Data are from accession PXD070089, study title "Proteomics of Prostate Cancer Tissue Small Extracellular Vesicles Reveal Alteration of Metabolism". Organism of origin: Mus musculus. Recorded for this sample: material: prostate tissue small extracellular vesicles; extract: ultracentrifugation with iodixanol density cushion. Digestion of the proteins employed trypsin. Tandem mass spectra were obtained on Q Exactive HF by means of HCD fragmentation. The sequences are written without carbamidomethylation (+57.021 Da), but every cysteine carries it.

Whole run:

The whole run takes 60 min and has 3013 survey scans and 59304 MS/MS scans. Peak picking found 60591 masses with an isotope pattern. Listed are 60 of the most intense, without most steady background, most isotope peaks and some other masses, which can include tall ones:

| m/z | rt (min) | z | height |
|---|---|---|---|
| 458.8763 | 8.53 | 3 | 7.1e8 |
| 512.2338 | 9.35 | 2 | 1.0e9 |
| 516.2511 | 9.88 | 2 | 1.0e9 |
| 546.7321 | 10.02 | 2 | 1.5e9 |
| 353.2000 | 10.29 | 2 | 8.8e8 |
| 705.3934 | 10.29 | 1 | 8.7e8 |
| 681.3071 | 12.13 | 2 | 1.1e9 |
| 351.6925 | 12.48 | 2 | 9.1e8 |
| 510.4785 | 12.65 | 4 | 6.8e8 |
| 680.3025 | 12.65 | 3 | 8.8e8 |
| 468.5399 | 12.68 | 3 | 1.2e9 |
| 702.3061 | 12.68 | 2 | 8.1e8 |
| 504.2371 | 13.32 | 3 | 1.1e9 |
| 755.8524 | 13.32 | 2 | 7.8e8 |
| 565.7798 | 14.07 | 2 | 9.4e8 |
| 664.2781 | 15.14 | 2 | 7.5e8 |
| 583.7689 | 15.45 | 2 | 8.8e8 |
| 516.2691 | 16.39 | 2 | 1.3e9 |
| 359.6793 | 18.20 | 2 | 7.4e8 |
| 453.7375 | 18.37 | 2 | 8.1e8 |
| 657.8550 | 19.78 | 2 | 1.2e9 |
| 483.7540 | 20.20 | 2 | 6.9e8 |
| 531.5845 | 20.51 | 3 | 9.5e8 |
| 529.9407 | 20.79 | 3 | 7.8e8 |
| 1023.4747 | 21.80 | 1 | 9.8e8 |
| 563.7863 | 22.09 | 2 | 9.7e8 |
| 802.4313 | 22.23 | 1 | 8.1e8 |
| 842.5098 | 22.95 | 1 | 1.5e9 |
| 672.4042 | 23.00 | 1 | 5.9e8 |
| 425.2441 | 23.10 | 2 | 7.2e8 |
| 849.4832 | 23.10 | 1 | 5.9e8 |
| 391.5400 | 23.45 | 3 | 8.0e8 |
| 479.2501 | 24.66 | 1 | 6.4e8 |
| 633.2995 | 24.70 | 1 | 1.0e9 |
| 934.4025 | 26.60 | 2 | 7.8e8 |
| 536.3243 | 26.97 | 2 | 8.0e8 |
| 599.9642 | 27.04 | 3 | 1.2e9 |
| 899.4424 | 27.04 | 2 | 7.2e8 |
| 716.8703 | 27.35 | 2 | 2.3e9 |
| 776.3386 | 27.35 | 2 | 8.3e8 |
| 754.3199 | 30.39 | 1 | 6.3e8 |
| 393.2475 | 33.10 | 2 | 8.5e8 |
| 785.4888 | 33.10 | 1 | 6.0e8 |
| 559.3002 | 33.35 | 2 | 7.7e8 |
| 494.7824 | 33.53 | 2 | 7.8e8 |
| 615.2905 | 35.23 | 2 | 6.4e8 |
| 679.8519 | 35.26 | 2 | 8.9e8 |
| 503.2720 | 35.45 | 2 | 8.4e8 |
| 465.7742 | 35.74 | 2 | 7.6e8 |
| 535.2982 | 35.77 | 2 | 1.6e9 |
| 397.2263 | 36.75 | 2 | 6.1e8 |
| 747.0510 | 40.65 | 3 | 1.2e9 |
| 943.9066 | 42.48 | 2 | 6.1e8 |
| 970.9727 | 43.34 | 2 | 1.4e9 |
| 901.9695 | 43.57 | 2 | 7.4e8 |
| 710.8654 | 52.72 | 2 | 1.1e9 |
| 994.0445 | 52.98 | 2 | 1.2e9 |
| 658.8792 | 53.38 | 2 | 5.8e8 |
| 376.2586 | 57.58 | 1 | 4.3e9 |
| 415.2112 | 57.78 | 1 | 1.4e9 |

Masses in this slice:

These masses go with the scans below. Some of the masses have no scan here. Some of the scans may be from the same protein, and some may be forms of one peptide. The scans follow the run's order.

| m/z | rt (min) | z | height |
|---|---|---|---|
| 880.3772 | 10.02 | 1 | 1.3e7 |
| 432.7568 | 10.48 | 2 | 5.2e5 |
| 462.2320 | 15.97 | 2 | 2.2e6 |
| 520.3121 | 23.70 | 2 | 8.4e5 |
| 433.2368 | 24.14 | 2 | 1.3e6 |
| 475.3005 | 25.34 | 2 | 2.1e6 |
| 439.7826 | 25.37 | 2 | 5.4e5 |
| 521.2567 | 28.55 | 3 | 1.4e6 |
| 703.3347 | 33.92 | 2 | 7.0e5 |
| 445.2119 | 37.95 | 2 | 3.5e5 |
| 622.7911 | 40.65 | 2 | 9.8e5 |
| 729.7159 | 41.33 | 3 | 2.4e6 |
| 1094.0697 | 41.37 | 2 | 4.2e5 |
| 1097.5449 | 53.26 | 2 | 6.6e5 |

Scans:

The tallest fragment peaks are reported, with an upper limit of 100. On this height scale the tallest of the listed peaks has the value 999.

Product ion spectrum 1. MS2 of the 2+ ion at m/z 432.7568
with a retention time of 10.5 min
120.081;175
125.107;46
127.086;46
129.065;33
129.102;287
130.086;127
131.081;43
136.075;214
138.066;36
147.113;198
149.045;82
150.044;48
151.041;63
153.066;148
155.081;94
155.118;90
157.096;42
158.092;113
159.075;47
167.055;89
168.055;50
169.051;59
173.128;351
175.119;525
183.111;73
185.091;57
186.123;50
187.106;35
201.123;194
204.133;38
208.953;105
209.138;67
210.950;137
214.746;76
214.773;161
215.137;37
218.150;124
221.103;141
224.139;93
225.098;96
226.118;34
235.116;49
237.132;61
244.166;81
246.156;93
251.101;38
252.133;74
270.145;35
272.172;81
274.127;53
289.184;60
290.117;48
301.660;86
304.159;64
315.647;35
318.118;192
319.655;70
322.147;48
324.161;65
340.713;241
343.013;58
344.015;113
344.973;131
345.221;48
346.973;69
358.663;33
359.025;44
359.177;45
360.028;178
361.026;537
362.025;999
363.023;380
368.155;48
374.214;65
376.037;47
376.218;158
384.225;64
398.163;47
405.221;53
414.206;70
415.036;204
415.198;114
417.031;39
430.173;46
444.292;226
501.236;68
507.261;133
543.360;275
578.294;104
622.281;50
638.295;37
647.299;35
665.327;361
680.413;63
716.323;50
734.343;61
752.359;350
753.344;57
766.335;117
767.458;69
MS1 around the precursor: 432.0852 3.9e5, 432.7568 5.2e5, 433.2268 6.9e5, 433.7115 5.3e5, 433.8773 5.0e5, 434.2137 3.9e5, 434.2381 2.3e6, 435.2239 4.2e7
Putative peptide: PSHVVVAR
Match probability: 99%
Source protein: Inhibitor of carbonic anhydrase (Inhca, Q9DBD0)
Explained peaks: 157.096 a2, 158.092 y1-NH3, 175.119 y1, 185.091 b2, 246.156 y2, 322.147 b3, 340.713 y6^2, 345.221 y3, 384.225 y7^2, 444.292 y4, 543.360 y5, 680.413 y6, 767.458 y7

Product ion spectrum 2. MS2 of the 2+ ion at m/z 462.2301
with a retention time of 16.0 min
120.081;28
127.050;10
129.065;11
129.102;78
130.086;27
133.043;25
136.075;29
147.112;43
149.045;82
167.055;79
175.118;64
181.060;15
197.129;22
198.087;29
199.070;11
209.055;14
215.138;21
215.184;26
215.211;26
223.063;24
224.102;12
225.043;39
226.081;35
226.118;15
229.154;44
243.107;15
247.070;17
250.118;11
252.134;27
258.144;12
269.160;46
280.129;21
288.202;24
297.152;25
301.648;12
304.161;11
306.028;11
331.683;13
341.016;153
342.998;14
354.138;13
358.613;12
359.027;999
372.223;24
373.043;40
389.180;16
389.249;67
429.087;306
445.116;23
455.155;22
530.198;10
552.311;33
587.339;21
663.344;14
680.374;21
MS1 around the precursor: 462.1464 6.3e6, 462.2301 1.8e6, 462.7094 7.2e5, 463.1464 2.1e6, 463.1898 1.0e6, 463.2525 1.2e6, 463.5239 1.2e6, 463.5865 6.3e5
Putative peptide: ENQYTLR
Match probability: 90%
Source protein: Laminin subunit alpha-4 (Lama4, P97927)
Explained peaks: 136.075 imm. Y, 175.118 y1, 226.081 b2-H2O, 288.202 y2, 331.683 y5-H2O^2, 354.138 b3-H2O, 372.223 y3-NH3, 389.249 y3, 552.311 y4, 663.344 y5-NH3, 680.374 y5

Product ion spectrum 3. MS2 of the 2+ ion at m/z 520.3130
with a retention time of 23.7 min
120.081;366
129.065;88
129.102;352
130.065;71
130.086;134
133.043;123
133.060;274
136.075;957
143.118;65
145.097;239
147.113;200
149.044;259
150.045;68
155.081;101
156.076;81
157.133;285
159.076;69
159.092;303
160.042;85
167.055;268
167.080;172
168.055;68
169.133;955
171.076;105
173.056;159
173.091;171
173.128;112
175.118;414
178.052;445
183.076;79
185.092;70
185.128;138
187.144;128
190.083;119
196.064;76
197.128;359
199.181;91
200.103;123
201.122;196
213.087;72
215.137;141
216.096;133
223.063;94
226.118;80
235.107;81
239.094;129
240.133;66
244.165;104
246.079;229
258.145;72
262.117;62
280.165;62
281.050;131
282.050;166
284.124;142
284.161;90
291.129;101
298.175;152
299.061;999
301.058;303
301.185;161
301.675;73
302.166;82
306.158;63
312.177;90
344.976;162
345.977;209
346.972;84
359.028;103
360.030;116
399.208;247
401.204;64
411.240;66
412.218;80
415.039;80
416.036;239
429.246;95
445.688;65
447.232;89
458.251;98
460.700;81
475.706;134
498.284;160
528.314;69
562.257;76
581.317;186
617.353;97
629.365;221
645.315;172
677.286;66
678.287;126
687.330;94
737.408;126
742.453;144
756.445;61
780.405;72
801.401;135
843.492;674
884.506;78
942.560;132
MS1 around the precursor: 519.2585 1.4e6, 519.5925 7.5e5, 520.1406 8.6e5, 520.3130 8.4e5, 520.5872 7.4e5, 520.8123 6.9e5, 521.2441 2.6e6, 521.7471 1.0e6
Putative peptide: PVTITVQGPK
Match probability: 99%
Source protein: Low affinity immunoglobulin gamma Fc region receptor II (Fcgr2, P08101)
Explained peaks: 129.102 y1-H2O, 130.086 y1-NH3, 147.113 y1, 169.133 a2, 197.128 b2, 244.165 y2, 280.165 b3-H2O, 284.161 y3-NH3, 298.175 b3, 301.185 y3, 412.218 y4-NH3, 429.246 y4, 528.314 y5, 629.365 y6, 742.453 y7, 843.492 y8, 942.560 y9

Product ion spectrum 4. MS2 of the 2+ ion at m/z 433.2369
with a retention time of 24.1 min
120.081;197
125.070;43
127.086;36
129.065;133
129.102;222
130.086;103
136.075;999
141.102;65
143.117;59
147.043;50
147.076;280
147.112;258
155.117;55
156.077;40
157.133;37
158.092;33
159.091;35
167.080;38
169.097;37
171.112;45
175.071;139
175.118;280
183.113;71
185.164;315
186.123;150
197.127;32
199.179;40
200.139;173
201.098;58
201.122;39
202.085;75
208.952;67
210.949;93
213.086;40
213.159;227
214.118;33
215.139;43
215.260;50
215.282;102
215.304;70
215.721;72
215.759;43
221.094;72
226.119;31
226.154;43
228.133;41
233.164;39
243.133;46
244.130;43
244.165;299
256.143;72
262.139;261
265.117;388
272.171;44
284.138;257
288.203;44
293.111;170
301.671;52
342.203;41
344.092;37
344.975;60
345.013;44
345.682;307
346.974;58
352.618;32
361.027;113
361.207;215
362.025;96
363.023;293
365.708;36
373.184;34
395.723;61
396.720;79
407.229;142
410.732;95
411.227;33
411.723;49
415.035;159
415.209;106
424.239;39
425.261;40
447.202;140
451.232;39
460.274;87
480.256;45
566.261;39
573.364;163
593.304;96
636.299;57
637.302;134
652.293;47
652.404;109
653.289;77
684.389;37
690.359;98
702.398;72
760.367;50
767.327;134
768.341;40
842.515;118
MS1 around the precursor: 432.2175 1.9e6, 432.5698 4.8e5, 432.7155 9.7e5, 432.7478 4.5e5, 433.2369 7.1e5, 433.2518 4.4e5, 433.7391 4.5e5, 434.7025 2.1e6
Putative peptide: YELVVDK
Match probability: 99%
Source protein: Laminin subunit alpha-4 (Lama4, P97927)
Explained peaks: 129.102 y1-H2O, 130.086 y1-NH3, 136.075 imm. Y, 147.112 y1, 244.130 y2-H2O, 262.139 y2, 265.117 a2, 293.111 b2, 342.203 int. ELV, 361.207 y3, 460.274 y4, 573.364 y5, 684.389 y6-H2O, 702.398 y6

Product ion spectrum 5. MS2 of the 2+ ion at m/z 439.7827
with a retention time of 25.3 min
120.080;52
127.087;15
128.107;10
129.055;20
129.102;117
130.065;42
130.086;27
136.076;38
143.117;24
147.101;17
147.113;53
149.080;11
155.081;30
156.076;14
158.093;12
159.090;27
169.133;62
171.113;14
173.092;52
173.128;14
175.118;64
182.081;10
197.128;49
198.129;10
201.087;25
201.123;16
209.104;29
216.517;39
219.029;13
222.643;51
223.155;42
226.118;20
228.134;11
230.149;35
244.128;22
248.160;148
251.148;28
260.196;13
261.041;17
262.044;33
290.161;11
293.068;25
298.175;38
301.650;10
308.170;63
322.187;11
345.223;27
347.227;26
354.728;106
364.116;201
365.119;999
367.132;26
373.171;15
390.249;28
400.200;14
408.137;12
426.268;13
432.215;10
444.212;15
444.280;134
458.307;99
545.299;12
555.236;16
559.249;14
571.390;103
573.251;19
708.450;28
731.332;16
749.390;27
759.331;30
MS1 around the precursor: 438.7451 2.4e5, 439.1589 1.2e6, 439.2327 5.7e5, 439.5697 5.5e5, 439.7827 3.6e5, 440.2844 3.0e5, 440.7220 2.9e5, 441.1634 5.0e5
Putative peptide: VAHILGIR
Match probability: 99%
Source protein: Fatty acid synthase (Fasn, P19096)
Explained peaks: 143.117 a2, 158.093 y1-NH3, 171.113 b2, 175.118 y1, 290.161 b3-H2O, 308.170 b3, 345.223 y3, 354.728 y6^2, 390.249 y7^2, 458.307 y4, 571.390 y5, 708.450 y6

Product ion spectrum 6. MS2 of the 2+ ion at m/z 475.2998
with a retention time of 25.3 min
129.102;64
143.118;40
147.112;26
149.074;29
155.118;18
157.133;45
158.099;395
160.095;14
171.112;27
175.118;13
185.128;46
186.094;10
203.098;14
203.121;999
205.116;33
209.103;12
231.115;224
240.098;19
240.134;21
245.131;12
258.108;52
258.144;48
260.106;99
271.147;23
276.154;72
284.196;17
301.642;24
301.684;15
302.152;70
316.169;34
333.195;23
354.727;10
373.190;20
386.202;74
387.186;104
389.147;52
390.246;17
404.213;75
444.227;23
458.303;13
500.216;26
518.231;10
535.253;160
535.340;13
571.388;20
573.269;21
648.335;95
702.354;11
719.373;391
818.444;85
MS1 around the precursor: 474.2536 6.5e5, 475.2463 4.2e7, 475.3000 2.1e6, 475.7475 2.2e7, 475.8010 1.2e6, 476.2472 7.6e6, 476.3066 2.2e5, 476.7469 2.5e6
Relative to scan 5, the neutral mass is about 71.03 Da heavier. Recurring here: scan 5's y1, y4, y5, y6^2 and y7^2.
Putative peptide: AVAHILGIR
Match probability: 90%
Source protein: Fatty acid synthase (Fasn, P19096)
Explained peaks: 143.118 a2, 171.112 b2, 175.118 y1, 354.727 y6^2, 390.246 y7^2, 458.303 y4, 571.388 y5
Probable co-eluting peptide: MVALMQEK, charge 2, m/z 475.25; its peaks: 147.112 y1, 231.115 b2, 276.154 y2, 302.152 b3, 404.213 y3, 535.253 y4, 648.335 y5, 719.373 y6, 818.444 y7

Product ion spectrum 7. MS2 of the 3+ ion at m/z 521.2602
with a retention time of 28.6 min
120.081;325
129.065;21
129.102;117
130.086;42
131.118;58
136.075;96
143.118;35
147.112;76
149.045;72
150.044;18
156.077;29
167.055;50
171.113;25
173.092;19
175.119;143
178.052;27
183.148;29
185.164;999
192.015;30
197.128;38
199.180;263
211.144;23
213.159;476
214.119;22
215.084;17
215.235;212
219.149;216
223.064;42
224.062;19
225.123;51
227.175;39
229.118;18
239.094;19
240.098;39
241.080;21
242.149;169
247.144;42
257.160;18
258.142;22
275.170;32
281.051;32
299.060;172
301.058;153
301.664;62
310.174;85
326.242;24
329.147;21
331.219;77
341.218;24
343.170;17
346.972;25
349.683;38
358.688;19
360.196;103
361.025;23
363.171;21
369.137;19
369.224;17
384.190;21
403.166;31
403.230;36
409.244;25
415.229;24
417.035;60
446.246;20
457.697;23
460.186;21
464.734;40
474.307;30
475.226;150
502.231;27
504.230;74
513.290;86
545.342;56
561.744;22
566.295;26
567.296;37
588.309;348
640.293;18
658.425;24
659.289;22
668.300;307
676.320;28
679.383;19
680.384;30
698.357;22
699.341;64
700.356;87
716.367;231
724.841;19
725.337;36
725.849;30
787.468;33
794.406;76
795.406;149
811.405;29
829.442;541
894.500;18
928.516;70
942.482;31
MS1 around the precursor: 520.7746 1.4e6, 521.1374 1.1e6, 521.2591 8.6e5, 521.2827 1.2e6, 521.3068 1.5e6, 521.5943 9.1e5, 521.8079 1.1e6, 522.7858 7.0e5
Putative peptide: LIGGVDMVTDDDRR
Match probability: 85%
Source protein: Fatty acid synthase (Fasn, P19096)
Explained peaks: 175.119 y1, 199.180 a2, 227.175 b2, 331.219 y2, 341.218 b4, 446.246 y3, 504.230 y8^2, 561.744 y9^2, 659.289 y12-H2O^2, 668.300 y12^2, 724.841 y13^2

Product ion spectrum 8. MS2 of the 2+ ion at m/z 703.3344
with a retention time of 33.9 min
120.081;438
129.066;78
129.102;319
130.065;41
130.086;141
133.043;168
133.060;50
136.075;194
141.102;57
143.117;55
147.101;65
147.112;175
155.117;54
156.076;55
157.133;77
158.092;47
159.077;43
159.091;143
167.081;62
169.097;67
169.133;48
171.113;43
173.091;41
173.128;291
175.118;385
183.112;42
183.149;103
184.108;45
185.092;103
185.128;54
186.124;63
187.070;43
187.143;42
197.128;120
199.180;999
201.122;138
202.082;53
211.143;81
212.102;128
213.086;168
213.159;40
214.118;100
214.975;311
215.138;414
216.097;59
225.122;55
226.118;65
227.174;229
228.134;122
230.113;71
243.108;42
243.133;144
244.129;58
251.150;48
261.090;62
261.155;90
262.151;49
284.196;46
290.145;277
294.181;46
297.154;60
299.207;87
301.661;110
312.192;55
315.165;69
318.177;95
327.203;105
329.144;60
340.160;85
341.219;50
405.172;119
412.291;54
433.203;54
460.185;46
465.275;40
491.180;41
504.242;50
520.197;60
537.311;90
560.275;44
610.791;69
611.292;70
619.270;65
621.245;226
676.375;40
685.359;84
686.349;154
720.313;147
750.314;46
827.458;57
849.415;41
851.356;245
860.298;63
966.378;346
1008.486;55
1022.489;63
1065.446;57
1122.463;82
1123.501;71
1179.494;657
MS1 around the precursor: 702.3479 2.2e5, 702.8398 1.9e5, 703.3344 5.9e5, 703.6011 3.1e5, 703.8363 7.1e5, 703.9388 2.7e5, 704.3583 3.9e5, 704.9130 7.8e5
Relative to scan 7, this peptide measures about 156.10 Da lighter. Shared peaks include scan 7's b2, b4 and y1. Moved by the same mass: scan 7's y3 to 290.145 (y2 here).
Putative peptide: LIGGVDMVTDDDR
Match probability: 99%
Source protein: Fatty acid synthase (Fasn, P19096)
Explained peaks: 158.092 y1-NH3, 175.118 y1, 199.180 a2, 214.118 int. GGV, 227.174 b2, 228.134 int. IGG, 284.196 b3, 290.145 y2, 327.203 int. IGGV, 329.144 int. GGVD, 341.219 b4, 405.172 y3, 520.197 y4, 621.245 y5, 686.349 b7, 720.313 y6, 851.356 y7, 966.378 y8, 1065.446 y9, 1122.463 y10, 1179.494 y11

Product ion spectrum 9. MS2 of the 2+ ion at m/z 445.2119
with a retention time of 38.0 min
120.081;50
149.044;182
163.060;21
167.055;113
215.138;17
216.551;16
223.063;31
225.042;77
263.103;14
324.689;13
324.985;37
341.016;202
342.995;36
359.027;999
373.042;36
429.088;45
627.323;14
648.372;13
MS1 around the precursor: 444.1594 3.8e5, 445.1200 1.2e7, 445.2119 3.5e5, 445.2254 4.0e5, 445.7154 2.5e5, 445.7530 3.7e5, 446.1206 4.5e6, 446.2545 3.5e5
Putative peptide: FDAFFSR
Match probability: 60%
Source protein: Inhibitor of carbonic anhydrase (Inhca, Q9DBD0), if the peptide is right
Explained peaks: 120.081 imm. F, 263.103 b2, 627.323 y5

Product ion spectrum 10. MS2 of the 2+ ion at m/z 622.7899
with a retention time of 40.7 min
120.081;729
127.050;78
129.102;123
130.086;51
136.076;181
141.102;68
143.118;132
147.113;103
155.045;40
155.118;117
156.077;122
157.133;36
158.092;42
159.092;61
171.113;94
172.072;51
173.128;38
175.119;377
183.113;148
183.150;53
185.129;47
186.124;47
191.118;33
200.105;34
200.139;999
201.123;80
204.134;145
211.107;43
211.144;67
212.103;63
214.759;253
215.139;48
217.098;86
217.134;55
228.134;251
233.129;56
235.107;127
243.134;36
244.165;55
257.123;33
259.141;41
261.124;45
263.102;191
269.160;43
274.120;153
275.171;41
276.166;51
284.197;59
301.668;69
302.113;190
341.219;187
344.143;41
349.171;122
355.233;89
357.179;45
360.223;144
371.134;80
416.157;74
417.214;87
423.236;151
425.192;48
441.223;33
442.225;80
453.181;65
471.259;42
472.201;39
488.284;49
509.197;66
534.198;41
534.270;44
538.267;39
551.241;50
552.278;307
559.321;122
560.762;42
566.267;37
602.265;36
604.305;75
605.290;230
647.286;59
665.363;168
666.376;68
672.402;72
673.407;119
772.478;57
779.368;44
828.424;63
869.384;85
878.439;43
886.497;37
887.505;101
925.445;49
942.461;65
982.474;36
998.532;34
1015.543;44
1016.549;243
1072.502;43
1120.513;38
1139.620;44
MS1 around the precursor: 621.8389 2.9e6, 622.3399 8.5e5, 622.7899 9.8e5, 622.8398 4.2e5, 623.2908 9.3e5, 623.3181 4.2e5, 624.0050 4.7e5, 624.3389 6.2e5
Putative peptide: no confident match

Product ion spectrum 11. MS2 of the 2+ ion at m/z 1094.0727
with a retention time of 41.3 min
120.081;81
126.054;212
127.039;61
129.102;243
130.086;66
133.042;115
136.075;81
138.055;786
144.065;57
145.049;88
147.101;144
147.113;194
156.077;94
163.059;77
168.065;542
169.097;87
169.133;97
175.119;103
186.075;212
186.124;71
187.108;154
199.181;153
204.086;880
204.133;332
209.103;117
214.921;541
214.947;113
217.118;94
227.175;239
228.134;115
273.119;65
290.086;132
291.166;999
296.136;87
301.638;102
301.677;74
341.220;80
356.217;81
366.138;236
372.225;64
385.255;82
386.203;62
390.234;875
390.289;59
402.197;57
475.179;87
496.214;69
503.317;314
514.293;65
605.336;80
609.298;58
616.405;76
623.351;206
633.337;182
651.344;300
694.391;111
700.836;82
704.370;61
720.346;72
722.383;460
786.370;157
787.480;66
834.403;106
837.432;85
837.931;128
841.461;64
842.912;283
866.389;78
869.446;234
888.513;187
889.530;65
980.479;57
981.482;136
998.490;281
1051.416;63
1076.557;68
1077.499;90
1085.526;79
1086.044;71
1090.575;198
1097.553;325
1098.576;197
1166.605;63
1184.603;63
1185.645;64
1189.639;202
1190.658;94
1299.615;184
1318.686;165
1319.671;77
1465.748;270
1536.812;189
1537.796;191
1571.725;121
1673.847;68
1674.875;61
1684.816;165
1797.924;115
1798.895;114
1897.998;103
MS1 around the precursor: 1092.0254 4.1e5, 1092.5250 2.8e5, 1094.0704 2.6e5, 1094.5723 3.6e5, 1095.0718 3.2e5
Putative peptide: LLEASHAFEVSDTGNLIVSGK
Match probability: 99%
Source protein: Fatty acid synthase (Fasn, P19096)
Explained peaks: 120.081 imm. F, 129.102 y1-H2O, 130.086 y1-NH3, 147.113 y1, 186.124 y2-H2O, 187.108 y2-NH3, 199.181 a2, 204.133 y2, 209.103 int. HA, 227.175 b2, 228.134 int. NL, 273.119 int. TGN, 291.166 y3, 296.136 int. ASH, 341.220 int. NLI, 356.217 b3, 372.225 y4-H2O, 386.203 int. TGNL, 390.234 y4, 503.317 y5, 616.405 y6, 623.351 a6, 633.337 b6-H2O, 651.344 b6, 694.391 a7, 700.836 b13^2, 704.370 b7-H2O, 720.346 b14-H2O^2, 722.383 b7, 786.370 b15^2, 834.403 b16-NH3^2, 837.432 y16^2, 837.931 y16^2 iso1, 841.461 a8, 842.912 b16^2, 869.446 b8, 888.513 y9, 980.479 b9-H2O, 998.490 b9, 1090.575 y11, 1097.553 b10, 1184.603 b11, 1189.639 y12, 1299.615 b12, 1318.686 y13, 1465.748 y14, 1571.725 b15, 1673.847 y16, 1684.816 b16

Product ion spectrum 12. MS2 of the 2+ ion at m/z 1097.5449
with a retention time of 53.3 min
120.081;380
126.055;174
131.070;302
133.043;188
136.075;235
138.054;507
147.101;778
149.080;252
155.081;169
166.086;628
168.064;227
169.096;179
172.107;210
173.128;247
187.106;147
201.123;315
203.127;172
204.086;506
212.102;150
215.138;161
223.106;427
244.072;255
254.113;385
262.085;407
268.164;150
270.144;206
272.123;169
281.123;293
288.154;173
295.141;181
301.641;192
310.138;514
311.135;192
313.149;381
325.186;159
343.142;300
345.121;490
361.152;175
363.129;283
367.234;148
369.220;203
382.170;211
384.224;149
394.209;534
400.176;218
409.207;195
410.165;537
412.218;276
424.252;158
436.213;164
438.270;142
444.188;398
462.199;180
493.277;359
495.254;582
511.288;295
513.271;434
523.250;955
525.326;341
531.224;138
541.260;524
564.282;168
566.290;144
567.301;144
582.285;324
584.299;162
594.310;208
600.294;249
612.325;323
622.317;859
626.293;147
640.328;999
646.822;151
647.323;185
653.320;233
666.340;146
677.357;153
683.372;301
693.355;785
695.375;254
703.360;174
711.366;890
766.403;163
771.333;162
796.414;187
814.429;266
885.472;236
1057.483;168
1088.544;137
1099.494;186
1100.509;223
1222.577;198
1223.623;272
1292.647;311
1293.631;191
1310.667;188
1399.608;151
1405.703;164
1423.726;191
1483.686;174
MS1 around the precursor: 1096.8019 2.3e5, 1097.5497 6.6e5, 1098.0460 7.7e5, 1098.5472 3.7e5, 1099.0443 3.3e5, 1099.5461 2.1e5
Putative peptide: ESGPGLVAPSQSLSITCTVSGF
Match probability: 90%
Source protein: Ig heavy chain V region MOPC 141 (P01819)
Explained peaks: 120.081 imm. F, 133.043 imm. C(cam), 166.086 y1, 212.102 int. GPG, 223.106 y2, 268.164 int. PGL, 270.144 int. SLS-H2O, 288.154 int. SLS, 295.141 int. PSQ-H2O, 310.138 y3, 313.149 int. PSQ, 325.186 int. GPGL, 343.142 int. CTV-H2O, 361.152 int. CTV, 367.234 int. PGLV, 409.207 y4, 410.165 b5-H2O, 438.270 int. PGLVA, 462.199 int. SITC, 523.250 b6-H2O, 541.260 b6, 600.294 int. PSQSLS, 622.317 b7-H2O, 640.328 b7, 683.372 a8, 693.355 b8-H2O, 711.366 b8, 771.333 y7, 1223.623 b13, 1292.647 b14-H2O, 1293.631 b14-NH3, 1310.667 b14, 1423.726 b15

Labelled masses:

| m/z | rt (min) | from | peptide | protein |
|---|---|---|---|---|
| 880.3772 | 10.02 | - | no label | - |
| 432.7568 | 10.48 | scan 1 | PSHVVVAR | Inhca |
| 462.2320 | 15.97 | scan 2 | ENQYTLR | Lama4 |
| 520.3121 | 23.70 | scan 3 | PVTITVQGPK | Fcgr2 |
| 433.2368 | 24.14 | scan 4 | YELVVDK | Lama4 |
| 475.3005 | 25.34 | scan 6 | AVAHILGIR | Fasn |
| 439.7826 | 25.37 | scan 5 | VAHILGIR | Fasn |
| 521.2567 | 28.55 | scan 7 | LIGGVDMVTDDDRR | Fasn |
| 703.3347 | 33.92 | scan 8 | LIGGVDMVTDDDR | Fasn |
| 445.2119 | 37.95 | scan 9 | FDAFFSR (uncertain) | Inhca, if the peptide is right |
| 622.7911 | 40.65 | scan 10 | no label | - |
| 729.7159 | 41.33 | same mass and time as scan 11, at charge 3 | LLEASHAFEVSDTGNLIVSGK | Fasn |
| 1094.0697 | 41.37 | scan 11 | LLEASHAFEVSDTGNLIVSGK | Fasn |
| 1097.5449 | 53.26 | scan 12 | ESGPGLVAPSQSLSITCTVSGF | Ig heavy chain V region MOPC 141 (P01819) |

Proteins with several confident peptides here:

- Scans 2 and 4: 2 peptides of Laminin subunit alpha-4 (Lama4, P97927). These scans cover residues 322-328 and 1319-1325 of its 1816 residues.
- Scans 5, 6, 7, 8 and 11: 5 peptides of Fatty acid synthase (Fasn, P19096). These scans cover residues 26-39, 937-957 and 2124-2132 of its 2504 residues.